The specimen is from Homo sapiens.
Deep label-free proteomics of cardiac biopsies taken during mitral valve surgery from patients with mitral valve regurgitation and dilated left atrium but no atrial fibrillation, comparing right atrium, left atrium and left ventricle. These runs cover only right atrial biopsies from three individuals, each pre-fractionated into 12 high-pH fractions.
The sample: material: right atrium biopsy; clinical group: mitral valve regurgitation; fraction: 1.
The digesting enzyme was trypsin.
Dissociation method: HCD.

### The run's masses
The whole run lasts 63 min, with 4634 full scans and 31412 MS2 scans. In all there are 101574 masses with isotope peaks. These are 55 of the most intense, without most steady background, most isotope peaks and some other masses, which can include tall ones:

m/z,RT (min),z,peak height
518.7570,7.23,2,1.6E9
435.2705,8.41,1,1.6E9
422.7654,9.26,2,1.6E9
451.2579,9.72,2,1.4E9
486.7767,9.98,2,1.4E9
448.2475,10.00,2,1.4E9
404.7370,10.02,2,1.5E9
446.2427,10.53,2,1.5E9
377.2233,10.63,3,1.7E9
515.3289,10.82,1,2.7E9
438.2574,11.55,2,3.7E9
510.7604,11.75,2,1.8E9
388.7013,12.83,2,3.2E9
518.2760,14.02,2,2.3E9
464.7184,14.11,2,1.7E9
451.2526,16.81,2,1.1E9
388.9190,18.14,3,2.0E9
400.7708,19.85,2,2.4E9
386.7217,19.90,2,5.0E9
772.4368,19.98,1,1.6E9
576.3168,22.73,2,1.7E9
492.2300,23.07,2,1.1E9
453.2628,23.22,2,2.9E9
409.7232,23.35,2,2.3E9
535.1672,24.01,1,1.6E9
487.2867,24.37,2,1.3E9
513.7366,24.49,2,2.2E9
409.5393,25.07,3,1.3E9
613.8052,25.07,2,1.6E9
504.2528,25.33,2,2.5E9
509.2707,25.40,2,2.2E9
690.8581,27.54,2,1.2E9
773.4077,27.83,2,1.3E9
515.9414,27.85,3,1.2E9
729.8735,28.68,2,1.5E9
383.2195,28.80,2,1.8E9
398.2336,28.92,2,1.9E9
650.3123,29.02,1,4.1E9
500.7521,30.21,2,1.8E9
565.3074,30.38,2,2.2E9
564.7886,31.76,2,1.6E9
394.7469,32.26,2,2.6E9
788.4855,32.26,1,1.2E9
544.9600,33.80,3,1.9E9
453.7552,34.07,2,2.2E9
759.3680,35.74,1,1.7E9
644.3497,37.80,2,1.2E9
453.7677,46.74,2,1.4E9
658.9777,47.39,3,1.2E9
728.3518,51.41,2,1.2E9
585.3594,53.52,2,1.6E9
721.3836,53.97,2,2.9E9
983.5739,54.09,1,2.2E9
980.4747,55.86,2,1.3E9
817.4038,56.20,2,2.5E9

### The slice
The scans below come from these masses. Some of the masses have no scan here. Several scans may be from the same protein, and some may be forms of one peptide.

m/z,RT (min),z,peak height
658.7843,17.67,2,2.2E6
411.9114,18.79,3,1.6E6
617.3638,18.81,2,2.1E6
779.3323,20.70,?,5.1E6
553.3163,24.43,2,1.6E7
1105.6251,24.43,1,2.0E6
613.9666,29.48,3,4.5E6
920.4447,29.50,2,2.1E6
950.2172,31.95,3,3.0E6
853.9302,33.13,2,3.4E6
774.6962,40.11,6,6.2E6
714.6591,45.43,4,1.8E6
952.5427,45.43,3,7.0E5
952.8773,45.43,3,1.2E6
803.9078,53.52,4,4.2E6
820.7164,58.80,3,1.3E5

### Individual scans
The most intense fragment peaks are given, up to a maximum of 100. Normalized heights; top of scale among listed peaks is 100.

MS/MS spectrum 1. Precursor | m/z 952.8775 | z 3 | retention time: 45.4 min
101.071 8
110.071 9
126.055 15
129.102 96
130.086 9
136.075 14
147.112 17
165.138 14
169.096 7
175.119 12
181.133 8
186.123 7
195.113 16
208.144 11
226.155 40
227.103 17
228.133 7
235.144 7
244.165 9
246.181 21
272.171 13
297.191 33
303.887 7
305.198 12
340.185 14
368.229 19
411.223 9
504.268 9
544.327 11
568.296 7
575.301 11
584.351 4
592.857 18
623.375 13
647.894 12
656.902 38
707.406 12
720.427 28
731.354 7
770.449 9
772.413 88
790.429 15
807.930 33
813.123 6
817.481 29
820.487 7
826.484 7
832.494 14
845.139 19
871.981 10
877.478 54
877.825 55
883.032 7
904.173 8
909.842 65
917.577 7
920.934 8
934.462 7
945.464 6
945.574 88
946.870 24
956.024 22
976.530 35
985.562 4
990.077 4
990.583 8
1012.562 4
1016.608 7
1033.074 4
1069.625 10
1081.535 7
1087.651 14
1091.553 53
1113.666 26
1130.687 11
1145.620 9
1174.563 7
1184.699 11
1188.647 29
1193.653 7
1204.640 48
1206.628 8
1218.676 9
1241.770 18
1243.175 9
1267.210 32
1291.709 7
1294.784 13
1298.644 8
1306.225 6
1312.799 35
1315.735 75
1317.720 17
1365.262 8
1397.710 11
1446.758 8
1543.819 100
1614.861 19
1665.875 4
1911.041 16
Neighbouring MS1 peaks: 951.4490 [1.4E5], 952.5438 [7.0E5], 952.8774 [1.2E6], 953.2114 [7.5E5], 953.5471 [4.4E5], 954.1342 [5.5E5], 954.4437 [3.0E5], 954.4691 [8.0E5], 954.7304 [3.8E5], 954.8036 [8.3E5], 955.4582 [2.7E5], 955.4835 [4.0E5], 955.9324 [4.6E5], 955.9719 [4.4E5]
Explained peaks:
ion	m/z
y1 +K	147.112
y2 +V	246.181
y4 +EE	504.268
y5 +A	575.301
y7 +SK	790.429
y9 +VS	976.530
y10 +D	1091.553
y11 +I	1204.640
y12 +I	1317.720
y13 +E	1446.758
y14 +P	1543.819
y14++	772.413
y15 +A	1614.861
y15++	807.930
y16++ +K	871.981
y18 +PA	1911.041
y18++	956.024
y19++ +I	1012.562
y23++	1218.676
y24++ +P	1267.210
y24+++	845.139
y25++ +P	1315.735
y26+++ +P	909.842
b2 +KP	226.155
b8	832.494
b9 +I	945.574
b11 +PA	1113.666
b12 +K	1241.770
b13 +A	1312.799
b13++	656.902
b16++ +PEI	826.484
b17++ +I	883.032
b19++ +DV	990.077
y1-H2O	129.102
y1-NH3	130.086
b2-H2O	208.144
b3-H2O	305.198
b13-H2O	1294.784
b13-H2O++	647.894
b16-H2O++	817.481
a9	917.577
parent-NH3+++	946.870
internal-PA	169.096
internal-PP	195.113
internal-PE	227.103
internal-PAK	297.191
internal-PEI	340.185
internal-PAKA	368.229
internal-APEI	411.223
internal-PEIID	568.296
internal-PPTTLI	623.375
b19++ isotope	990.583
Peptide candidates:
#1 KPPPPTTLIPAKAPEIIDVSSKAEEVK isolated at M+1 (prob. 95%)
Protein: Titin (TTN, Q8WZ42)

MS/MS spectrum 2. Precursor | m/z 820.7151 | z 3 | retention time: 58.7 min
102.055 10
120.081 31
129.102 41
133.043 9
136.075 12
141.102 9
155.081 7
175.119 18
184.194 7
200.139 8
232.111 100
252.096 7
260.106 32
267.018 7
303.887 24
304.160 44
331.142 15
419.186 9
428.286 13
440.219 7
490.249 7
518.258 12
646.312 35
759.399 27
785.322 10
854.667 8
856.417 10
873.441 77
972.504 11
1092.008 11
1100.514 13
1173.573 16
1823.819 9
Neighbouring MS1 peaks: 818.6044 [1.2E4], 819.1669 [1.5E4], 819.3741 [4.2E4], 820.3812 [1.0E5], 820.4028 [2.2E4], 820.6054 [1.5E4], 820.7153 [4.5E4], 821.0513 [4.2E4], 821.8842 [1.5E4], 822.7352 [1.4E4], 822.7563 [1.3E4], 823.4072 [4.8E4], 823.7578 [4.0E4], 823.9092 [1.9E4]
Explained peaks:
ion	m/z
y1 +R	175.119
y2 +E	304.160
y3 +D	419.186
y4 +V	518.258
y5 +Q	646.312
y6 +L	759.399
y7 +N	873.441
y8 +V	972.504
y10 +SN	1173.573
y19++	1100.514
b2 +C(+57.02)V	260.106
b3 +A	331.142
y7-NH3	856.417
y19-NH3++	1092.008
a1	133.043
a2	232.111
imm. E	102.055
imm. F	120.081
Peptide candidates:
#1 C(+57.02)VAFNEHGEIESNVNLQVDER isolated at M+1 (prob. 99%)
Protein: Titin (TTN, Q8WZ42)

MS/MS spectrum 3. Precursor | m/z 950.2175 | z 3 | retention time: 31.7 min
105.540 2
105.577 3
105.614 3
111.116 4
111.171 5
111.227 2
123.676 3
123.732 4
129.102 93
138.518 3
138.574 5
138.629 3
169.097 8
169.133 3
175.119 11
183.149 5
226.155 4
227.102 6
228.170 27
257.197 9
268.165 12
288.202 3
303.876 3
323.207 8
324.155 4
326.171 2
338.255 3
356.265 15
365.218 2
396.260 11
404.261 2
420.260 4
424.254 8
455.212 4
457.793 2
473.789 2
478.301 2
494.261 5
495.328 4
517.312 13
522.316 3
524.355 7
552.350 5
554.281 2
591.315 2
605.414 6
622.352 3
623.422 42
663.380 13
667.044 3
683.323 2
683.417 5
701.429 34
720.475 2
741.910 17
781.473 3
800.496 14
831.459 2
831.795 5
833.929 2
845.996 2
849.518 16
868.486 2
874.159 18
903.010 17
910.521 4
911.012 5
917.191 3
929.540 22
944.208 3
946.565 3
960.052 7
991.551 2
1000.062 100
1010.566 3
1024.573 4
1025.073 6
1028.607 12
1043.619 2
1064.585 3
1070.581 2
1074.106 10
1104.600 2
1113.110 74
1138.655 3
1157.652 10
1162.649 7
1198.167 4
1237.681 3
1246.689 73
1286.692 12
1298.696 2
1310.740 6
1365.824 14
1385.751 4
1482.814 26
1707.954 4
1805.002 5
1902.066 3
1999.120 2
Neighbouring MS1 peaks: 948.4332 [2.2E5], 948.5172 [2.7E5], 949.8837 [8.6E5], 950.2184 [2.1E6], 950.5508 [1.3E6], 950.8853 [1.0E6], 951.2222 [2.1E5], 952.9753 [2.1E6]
Explained peaks:
ion	m/z
y1 +R	175.119
y3 +TK	404.261
y6 +PTV	701.429
y7 +V	800.496
y8 +E	929.540
y9 +V	1028.607
y10 +E	1157.652
y11 +E	1286.692
y12 +V	1385.751
y13 +P	1482.814
y13++	741.910
y15 +PK	1707.954
y16 +P	1805.002
y16++	903.010
y17 +P	1902.066
y18 +P	1999.120
y18++	1000.062
y19++ +E	1064.585
y20++ +P	1113.110
y21++ +V	1162.649
y22++ +A	1198.167
y23++ +P	1246.689
y23+++	831.459
y24++ +K	1310.740
y24+++	874.159
b2 +VK	228.170
b3 +K	356.265
b5 +PA	524.355
b6 +V	623.422
b7 +P	720.475
b8 +E	849.518
b9 +P	946.565
b9++	473.789
b10 +P	1043.619
b10++	522.316
b13 +PPK	1365.824
b13++	683.417
b15++ +PV	781.473
b16++ +E	845.996
b17++ +E	910.521
b18++ +V	960.052
b19++ +E	1024.573
b20++ +V	1074.106
y18-NH3++	991.551
y20-NH3++	1104.600
y23-H2O++	1237.681
b3-H2O	338.255
b6-H2O	605.414
parent-NH3+++	944.208
internal-PA	169.097
internal-KP	226.155
internal-PE	227.102
internal-KK	257.197
internal-PAV	268.165
internal-PPK	323.207
internal-PEP	324.155
internal-VPE	326.171
internal-PAVP	365.218
internal-KPAV	396.260
internal-PPPK	420.260
internal-PVEE	455.212
internal-PAVPE	494.261
internal-PPPPK	517.312
internal-PVEEV	554.281
internal-PAVPEP	591.315
internal-PVEEVE	683.323
y23+++ isotope	831.795
b19++ isotope	1025.073
Peptide candidates:
#1 VKKPAVPEPPPPKPVEEVEVPTVTKR isolated at M+1 (prob. 99%)
Protein: Titin (TTN, Q8WZ42)

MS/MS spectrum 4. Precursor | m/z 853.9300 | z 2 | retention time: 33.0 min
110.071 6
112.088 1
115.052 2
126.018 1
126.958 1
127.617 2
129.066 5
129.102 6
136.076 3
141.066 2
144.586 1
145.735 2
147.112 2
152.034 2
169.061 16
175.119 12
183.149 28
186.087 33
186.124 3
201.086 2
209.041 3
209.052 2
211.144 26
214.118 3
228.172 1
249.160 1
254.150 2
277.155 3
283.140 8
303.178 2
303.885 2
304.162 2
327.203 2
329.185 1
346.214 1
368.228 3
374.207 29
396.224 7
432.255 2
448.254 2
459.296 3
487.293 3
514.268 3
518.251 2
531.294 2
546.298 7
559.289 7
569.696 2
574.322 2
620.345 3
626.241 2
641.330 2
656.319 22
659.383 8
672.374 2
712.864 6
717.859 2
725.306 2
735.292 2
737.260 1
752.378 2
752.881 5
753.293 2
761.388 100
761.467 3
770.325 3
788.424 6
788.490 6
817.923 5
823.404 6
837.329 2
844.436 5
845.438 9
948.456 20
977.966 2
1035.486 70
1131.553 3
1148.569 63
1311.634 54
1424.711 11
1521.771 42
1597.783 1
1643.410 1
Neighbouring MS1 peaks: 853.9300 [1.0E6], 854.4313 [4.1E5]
Explained peaks:
ion	m/z
y1 +R	175.119
y2 +E	304.162
y3 +K	432.255
y4 +N	546.298
y5 +L	659.383
y6 +E	788.424
y7 +C(+57.02)	948.456
y8 +S	1035.486
y8++	518.251
y9 +L	1148.569
y10 +Y	1311.634
y10++	656.319
y11 +L	1424.711
y11++	712.864
y12 +P	1521.771
y12++	761.388
b2 +GQ	186.087
b3 +P	283.140
b4 +L	396.224
b5 +Y	559.289
b6 +L	672.374
y9-NH3	1131.553
y12-H2O++	752.378
y12-NH3++	752.881
b2-NH3	169.061
a4	368.228
a5	531.294
internal-PL-CO	183.149
internal-PL	211.144
internal-LY-CO	249.160
internal-LY	277.155
internal-PLY	374.207
internal-PLYL	487.293
internal-PLYLS	574.322
imm. R-NH3	112.088
imm. Y	136.076
Peptide candidates:
#1 GQPLYLSC(+57.02)ELNKER (prob. 99%)
Protein: Titin (TTN, Q8WZ42)

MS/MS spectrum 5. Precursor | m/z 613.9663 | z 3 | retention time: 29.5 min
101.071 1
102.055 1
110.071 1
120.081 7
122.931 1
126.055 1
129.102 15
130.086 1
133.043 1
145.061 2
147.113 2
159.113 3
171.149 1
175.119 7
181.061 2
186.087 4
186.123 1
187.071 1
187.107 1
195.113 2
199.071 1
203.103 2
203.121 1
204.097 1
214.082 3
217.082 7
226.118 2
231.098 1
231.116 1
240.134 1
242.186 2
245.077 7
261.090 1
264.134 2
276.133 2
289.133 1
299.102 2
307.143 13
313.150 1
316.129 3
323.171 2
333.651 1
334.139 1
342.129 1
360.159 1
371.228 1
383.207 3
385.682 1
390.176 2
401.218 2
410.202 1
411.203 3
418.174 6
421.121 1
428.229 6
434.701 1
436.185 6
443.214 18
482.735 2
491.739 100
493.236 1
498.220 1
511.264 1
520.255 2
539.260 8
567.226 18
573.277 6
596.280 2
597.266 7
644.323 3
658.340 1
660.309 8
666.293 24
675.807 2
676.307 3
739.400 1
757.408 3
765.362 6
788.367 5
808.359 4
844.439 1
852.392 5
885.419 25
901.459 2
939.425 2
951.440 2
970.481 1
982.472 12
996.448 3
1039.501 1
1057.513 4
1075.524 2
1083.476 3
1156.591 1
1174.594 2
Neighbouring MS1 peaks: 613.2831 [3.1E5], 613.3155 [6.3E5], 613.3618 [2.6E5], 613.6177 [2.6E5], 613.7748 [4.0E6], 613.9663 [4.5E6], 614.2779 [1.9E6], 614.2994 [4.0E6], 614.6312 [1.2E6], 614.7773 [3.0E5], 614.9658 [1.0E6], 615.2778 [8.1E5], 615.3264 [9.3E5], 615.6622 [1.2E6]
Explained peaks:
ion	m/z
y1 +K	147.113
y2 +C(+57.02)	307.143
y3 +E	436.185
y4 +M	567.226
y5 +V	666.293
y5++	333.651
y6 +V	765.362
y7 +S	852.392
y8 +S	939.425
y9 +G	996.448
y10 +S	1083.476
b2 +LK	242.186
b3 +E	371.228
b6 +TN(+0.98)G	644.323
b7 +L	757.408
b8 +S	844.439
b9 +G	901.459
b11 +SS	1075.524
b12 +V	1174.594
y1-H2O	129.102
y1-NH3	130.086
y2-H2O	289.133
y3-H2O	418.174
y13-H2O++	675.807
b7-H2O	739.400
b10-H2O	970.481
b11-H2O	1057.513
b12-H2O	1156.591
internal-VME	360.159
internal-MEC(+57.02)	421.121
imm. E	102.055
imm. C(cam)	133.043
y13-H2O++ isotope	676.307
Peptide candidates:
#1 LKETN(+0.98)GLSGSSVVMEC(+57.02)K (prob. 95%)
Protein: Titin (TTN, Q8WZ42)

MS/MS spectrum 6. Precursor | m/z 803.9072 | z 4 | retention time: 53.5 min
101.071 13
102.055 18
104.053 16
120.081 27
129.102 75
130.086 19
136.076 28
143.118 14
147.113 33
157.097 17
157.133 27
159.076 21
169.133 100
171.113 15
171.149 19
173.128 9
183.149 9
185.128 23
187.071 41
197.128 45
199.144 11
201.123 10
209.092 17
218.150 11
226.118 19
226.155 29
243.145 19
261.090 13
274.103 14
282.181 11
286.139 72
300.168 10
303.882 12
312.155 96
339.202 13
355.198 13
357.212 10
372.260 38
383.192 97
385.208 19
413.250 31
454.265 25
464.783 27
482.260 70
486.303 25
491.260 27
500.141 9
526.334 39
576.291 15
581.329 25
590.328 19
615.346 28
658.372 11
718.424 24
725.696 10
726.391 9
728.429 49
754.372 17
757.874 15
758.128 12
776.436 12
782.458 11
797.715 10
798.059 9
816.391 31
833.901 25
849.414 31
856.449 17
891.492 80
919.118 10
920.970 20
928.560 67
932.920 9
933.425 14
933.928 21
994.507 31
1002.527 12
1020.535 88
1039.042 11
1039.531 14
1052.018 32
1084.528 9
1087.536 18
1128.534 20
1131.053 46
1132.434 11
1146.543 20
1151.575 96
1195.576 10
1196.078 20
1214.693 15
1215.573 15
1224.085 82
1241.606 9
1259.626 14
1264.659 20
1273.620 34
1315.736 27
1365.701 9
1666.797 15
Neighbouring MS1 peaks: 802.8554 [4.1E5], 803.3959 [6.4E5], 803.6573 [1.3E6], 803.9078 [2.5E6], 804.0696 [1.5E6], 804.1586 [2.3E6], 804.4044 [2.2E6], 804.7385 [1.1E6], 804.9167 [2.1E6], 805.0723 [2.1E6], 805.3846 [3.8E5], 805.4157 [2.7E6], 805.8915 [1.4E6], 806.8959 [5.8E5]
Explained peaks:
ion	m/z
y1 +K	147.113
y2 +A	218.150
y4 +SW	491.260
y5 +V	590.328
y6 +K	718.424
y8 +PI	928.560
y8++	464.783
y11 +GTQ	1214.693
y12 +T	1315.736
y12++	658.372
y14++ +HV	776.436
y15++ +C(+57.02)	856.449
y16++ +E	920.970
y17++ +F	994.507
y18++ +D	1052.018
y19++ +A	1087.536
y20++ +S	1131.053
y20+++	754.372
y21++ +E	1195.576
y22++ +G	1224.085
y22+++	816.391
y23++ +V	1273.620
y23+++	849.414
b2 +LA	185.128
b3 +P	282.181
y1-H2O	129.102
y1-NH3	130.086
y2-NH3	201.123
y22-NH3++	1215.573
b11-H2O	1020.535
a2	157.133
internal-GES	274.103
internal-VDA	286.139
internal-PVD	312.155
internal-QPI	339.202
internal-APVD	383.192
internal-VDAV	385.208
internal-PVDAV	482.260
internal-PVDAVV	581.329
imm. Q	101.071
imm. E	102.055
imm. F	120.081
y21++ isotope	1196.078
Peptide candidates:
#1 LAPVDAVVGESADFEC(+57.02)HVTGTQPIKVSWAK isolated at M+1 (prob. 99%)
Protein: Titin (TTN, Q8WZ42)

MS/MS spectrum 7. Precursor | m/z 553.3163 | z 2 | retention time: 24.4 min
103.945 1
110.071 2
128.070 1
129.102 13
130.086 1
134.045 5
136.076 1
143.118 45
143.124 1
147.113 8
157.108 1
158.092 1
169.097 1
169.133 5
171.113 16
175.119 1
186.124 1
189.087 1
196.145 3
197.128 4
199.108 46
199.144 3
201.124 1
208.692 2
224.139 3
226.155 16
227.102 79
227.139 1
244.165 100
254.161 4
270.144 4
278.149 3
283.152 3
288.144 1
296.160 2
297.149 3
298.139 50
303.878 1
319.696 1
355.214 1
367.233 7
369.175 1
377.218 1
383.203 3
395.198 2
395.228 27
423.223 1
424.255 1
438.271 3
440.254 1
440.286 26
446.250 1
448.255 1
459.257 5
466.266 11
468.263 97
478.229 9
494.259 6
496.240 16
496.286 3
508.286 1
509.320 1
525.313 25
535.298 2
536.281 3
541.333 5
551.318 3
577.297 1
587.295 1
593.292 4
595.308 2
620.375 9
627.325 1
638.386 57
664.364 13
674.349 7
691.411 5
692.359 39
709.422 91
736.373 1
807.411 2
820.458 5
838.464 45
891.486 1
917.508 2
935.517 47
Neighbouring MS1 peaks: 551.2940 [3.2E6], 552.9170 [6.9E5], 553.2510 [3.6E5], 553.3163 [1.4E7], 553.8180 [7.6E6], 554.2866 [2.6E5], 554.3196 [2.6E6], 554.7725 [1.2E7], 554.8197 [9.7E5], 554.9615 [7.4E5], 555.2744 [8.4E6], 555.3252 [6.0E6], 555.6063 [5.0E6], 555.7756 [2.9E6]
Explained peaks:
ion	m/z
y1 +K	147.113
y2 +P	244.165
y4 +PV	440.286
y5 +T	541.333
y6 +P	638.386
y6++	319.696
y7 +A	709.422
y7++	355.214
y8 +E	838.464
y9 +P	935.517
y9++	468.263
b2 +AV	171.113
y1-H2O	129.102
y1-NH3	130.086
y2-H2O	226.155
y2-NH3	227.139
y6-H2O	620.375
y7-H2O	691.411
y8-H2O	820.458
y9-H2O	917.508
y9-H2O++	459.257
a2	143.118
internal-AP	169.097
internal-VP-CO	169.133
internal-VP	197.128
internal-PT	199.108
internal-PE	227.102
internal-APT	270.144
internal-PTP-H2O	278.149
internal-PTP	296.160
internal-PEA	298.139
internal-PTPV	395.228
internal-PEAPT	496.240
internal-PEAPTP	593.292
Peptide candidates:
#1 AVPEAPTPVPK (prob. 99%)
Protein: Titin (TTN, Q8WZ42)

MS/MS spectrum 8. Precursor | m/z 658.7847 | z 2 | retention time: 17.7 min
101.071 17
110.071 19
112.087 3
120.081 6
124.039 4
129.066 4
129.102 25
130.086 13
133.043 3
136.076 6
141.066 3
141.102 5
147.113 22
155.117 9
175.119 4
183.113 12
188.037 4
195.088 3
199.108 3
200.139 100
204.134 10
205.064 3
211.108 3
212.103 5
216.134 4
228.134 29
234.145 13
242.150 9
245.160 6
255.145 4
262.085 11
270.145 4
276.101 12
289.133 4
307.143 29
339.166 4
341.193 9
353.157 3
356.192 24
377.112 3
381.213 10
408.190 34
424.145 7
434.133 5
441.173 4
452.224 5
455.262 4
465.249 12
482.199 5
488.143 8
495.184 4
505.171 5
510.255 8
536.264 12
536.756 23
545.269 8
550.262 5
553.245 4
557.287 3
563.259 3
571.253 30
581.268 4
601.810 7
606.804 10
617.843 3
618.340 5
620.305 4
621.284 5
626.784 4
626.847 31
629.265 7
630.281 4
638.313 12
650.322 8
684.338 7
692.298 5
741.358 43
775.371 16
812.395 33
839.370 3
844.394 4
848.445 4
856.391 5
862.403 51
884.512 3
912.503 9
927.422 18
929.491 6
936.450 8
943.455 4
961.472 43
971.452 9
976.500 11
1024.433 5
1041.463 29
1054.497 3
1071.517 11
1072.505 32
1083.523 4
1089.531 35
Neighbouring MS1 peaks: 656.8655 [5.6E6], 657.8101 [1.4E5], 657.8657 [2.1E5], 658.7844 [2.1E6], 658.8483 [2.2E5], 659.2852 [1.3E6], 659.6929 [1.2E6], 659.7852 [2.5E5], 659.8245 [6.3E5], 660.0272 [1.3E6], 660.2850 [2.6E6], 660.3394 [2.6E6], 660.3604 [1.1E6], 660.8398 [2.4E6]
Explained peaks:
ion	m/z
y1 +K	147.113
y2 +C(+57.02)	307.143
y3 +T	408.190
y4 +Y	571.253
y5 +L	684.338
y6 +G	741.358
y7 +A	812.395
y8 +D	927.422
y9 +N	1041.463
b2 +AG	129.066
b3 +M(+15.99)	276.101
b5 +ND	505.171
y1-H2O	129.102
y1-NH3	130.086
y2-H2O	289.133
y4-H2O	553.245
y9-NH3	1024.433
b3-CH4SO	212.103
b5-CH4SO	441.173
b5-NH3	488.143
a2	101.071
parent-CH4SO++	626.784
internal-AGL	242.150
internal-M(+15.99)ND	377.112
internal-GM(+15.99)ND	434.133
imm. C(cam)	133.043
imm. Y	136.076
Peptide candidates:
#1 AGM(+15.99)NDAGLYTC(+57.02)K (prob. 99%)
Protein: Titin (TTN, Q8WZ42)
Likely interfering peptide: NIQVSHQEFSK (2+), giving b2 228.134, y2 234.145, b3 356.192, y3 381.213, b4 455.262, y4 510.255, y5 638.313, y6 775.371, y7 862.403, b8 936.450, y8 961.472, b9 1083.523, y9 1089.531

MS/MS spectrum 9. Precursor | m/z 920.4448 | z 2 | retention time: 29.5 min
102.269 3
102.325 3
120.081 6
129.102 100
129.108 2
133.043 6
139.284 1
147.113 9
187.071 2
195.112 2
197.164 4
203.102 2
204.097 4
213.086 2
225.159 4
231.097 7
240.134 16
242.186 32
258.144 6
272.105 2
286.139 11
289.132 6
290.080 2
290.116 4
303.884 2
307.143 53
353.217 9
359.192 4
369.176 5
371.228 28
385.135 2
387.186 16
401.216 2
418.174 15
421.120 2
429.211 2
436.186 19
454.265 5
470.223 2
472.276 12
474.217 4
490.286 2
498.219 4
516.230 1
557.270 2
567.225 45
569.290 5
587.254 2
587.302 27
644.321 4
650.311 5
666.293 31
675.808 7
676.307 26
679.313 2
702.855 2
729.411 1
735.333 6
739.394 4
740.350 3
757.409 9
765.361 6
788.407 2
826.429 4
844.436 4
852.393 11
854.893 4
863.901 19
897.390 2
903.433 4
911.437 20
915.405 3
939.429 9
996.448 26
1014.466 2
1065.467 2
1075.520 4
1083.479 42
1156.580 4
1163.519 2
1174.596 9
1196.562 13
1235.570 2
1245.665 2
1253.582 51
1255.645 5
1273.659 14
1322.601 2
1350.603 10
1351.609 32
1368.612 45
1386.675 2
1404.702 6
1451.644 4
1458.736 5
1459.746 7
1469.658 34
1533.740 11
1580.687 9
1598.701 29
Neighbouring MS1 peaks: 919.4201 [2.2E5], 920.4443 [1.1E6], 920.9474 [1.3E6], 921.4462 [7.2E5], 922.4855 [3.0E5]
The same neutral mass as scan 5, in a different charge state and at about the same time. Recurring here: scan 5's y3, y4, y5, y6, y7, y8, y9 and y10.
Explained peaks:
ion	m/z
y1 +K	147.113
y2 +C(+57.02)	307.143
y3 +E	436.186
y4 +M	567.225
y5 +V	666.293
y6 +V	765.361
y7 +S	852.393
y8 +S	939.429
y9 +G	996.448
y10 +S	1083.479
y11 +L	1196.562
y12 +G	1253.582
y13 +N(+0.98)	1368.612
y14 +T	1469.658
y14++	735.333
y15 +E	1598.701
y16++ +K	863.901
b2 +LK	242.186
b3 +E	371.228
b4 +T	472.276
b5 +N(+0.98)	587.302
b6 +G	644.321
b7 +L	757.409
b8 +S	844.436
b11 +GSS	1075.520
b12 +V	1174.596
b13 +V	1273.659
b14 +M	1404.702
b14++	702.855
b15 +E	1533.740
y1-H2O	129.102
y2-H2O	289.132
y2-NH3	290.116
y3-H2O	418.174
y10-H2O	1065.467
y12-H2O	1235.570
y13-H2O	1350.603
y13-H2O++	675.808
y14-H2O	1451.644
y15-H2O	1580.687
y16-H2O++	854.893
b2-NH3	225.159
b3-H2O	353.217
b4-H2O	454.265
b5-H2O	569.290
b7-H2O	739.394
b8-H2O	826.429
b12-H2O	1156.580
b13-H2O	1255.645
a7	729.411
a13	1245.665
parent-H2O++	911.437
internal-ET-CO	203.102
internal-ET-H2O	213.086
internal-ET	231.097
internal-KE-H2O	240.134
internal-KE	258.144
internal-N(+0.98)GL	286.139
internal-EC(+57.02)	290.080
internal-KET	359.192
internal-TN(+0.98)GL	387.186
internal-MEC(+57.02)	421.120
internal-KETN(+0.98)	474.217
imm. C(cam)	133.043
Peptide candidates:
#1 LKETN(+0.98)GLSGSSVVMEC(+57.02)K (prob. 99%)
Protein: Titin (TTN, Q8WZ42)

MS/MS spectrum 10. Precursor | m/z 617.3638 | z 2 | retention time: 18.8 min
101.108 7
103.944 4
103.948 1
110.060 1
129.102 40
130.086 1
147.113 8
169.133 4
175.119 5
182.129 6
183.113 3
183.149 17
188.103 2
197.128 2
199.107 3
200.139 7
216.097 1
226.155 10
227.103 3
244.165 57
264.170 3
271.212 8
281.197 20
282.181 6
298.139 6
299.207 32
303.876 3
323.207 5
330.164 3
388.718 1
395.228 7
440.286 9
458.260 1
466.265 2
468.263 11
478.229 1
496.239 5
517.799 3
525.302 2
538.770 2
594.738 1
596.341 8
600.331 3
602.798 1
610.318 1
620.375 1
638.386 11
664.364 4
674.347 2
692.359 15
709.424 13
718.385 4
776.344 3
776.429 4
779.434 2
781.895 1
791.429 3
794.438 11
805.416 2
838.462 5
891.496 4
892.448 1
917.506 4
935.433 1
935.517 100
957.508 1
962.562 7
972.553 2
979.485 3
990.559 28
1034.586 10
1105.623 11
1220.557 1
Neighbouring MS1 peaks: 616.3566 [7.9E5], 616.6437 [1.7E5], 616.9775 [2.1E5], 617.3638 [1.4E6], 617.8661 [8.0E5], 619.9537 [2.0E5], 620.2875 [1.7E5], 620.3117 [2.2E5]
Relative to scan 7, this peptide measures about 128.10 Da heavier. The peaks in common include that scan's y1, y2, y4, y6, y7, y8, y9 and y9++. Shifted by that mass: scan 7's b2 to 299.207 (b3 here).
Explained peaks:
ion	m/z
y1 +K	147.113
y2 +P	244.165
y4 +PV	440.286
y6 +PT	638.386
y7 +A	709.424
y8 +E	838.462
y9 +P	935.517
y9++	468.263
y10 +V	1034.586
y10++	517.799
y11 +A	1105.623
b2 +KA	200.139
b3 +V	299.207
b5 +PE	525.302
b6 +A	596.341
b8 +PT	794.438
b9 +P	891.496
b10 +V	990.559
y1-H2O	129.102
y1-NH3	130.086
y2-H2O	226.155
y6-H2O	620.375
y9-H2O	917.506
b2-H2O	182.129
b2-NH3	183.113
b3-H2O	281.197
b3-NH3	282.181
b8-H2O	776.429
b8-H2O++	388.718
b10-H2O	972.553
a1	101.108
a3	271.212
a10	962.562
internal-VP-CO	169.133
internal-VP	197.128
internal-PT	199.107
internal-PE	227.103
internal-PEA	298.139
internal-PTPV	395.228
internal-PEAPT	496.239
Peptide candidates:
#1 KAVPEAPTPVPK (prob. 99%)
Protein: Titin (TTN, Q8WZ42)

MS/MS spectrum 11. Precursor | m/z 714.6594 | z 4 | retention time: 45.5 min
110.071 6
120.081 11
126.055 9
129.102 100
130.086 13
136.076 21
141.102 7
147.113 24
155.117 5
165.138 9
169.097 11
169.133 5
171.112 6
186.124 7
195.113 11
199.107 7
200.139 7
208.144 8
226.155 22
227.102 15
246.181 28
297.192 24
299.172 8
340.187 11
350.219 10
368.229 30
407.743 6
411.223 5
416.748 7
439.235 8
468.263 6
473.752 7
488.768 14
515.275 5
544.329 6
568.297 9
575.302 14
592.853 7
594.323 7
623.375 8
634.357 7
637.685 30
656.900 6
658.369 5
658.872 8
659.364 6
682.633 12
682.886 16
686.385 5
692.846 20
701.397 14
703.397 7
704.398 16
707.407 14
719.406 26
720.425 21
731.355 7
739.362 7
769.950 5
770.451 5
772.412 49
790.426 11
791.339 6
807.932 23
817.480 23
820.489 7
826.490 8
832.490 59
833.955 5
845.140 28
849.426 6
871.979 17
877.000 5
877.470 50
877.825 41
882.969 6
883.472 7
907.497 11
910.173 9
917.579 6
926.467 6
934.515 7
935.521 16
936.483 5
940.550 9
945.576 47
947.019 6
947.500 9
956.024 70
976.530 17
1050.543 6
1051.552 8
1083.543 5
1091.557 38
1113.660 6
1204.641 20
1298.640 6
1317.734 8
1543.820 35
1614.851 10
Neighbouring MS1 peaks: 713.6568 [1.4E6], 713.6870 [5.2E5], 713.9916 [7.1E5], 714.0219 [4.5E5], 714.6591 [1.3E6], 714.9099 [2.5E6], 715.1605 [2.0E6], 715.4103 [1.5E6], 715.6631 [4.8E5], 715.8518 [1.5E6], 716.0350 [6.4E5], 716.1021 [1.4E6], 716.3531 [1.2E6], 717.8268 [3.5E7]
Explained peaks:
ion	m/z
y1 +K	147.113
y2 +V	246.181
y5 +AEE	575.302
y6 +K	703.397
y7 +S	790.426
y8++ +S	439.235
y9 +V	976.530
y9++	488.768
y10 +D	1091.557
y11 +I	1204.641
y12 +I	1317.734
y12++	659.364
y14 +PE	1543.820
y14++	772.412
y14+++	515.275
y15 +A	1614.851
y15++	807.932
y16++ +K	871.979
y17++ +A	907.497
y18++ +P	956.024
y18+++	637.685
y24+++	845.140
y25++++ +P	658.369
y26++++ +P	682.633
b2 +KP	226.155
b7	719.406
b8 +L	832.490
b8++	416.748
b9 +I	945.576
b11 +PA	1113.660
b13++ +KA	656.900
b15++ +PE	769.950
b16++ +I	826.490
b18++ +ID	940.550
y1-H2O	129.102
y1-NH3	130.086
y18-H2O++	947.019
b2-H2O	208.144
b7-H2O	701.397
b8-H2O++	407.743
b16-H2O++	817.480
a9	917.579
internal-PA-CO	141.102
internal-PA	169.097
internal-PT-CO	171.112
internal-PP	195.113
internal-PT	199.107
internal-AK	200.139
internal-PE	227.102
internal-PAK	297.192
internal-PEI	340.187
internal-PAKA	368.229
internal-APEI	411.223
internal-PEIID	568.297
internal-PAKAPE	594.323
internal-PPTTLI	623.375
y26++++ isotope	682.886
b15++ isotope	770.451
Peptide candidates:
#1 KPPPPTTLIPAKAPEIIDVSSKAEEVK (prob. 99%)
Protein: Titin (TTN, Q8WZ42)

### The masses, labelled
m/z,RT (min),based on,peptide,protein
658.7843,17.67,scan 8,AGM(+15.99)NDAGLYTC(+57.02)K,TTN
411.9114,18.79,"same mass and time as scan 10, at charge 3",KAVPEAPTPVPK,TTN
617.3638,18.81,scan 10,KAVPEAPTPVPK,TTN
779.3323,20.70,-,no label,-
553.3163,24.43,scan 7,AVPEAPTPVPK,TTN
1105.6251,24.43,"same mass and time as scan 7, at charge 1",AVPEAPTPVPK,TTN
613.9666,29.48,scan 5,LKETN(+0.98)GLSGSSVVMEC(+57.02)K,TTN
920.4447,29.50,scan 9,LKETN(+0.98)GLSGSSVVMEC(+57.02)K,TTN
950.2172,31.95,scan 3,VKKPAVPEPPPPKPVEEVEVPTVTKR isolated at M+1,TTN
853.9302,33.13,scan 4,GQPLYLSC(+57.02)ELNKER,TTN
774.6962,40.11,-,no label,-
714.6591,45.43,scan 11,KPPPPTTLIPAKAPEIIDVSSKAEEVK,TTN
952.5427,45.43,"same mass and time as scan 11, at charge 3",KPPPPTTLIPAKAPEIIDVSSKAEEVK,TTN
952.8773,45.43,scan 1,KPPPPTTLIPAKAPEIIDVSSKAEEVK isolated at M+1,TTN
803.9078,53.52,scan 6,LAPVDAVVGESADFEC(+57.02)HVTGTQPIKVSWAK isolated at M+1,TTN
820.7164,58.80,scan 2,C(+57.02)VAFNEHGEIESNVNLQVDER isolated at M+1,TTN

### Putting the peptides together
- Scans 1, 2, 3, 4, 5, 6, 7, 8, 9, 10 and 11: 9 peptides of Titin (TTN, Q8WZ42). These scans cover residues 8615-8631, 9086-9115, 9239-9250, 9454-9474, 9939-9965, 11202-11213, 11899-11924 and 12154-12167 of its 34350 residues.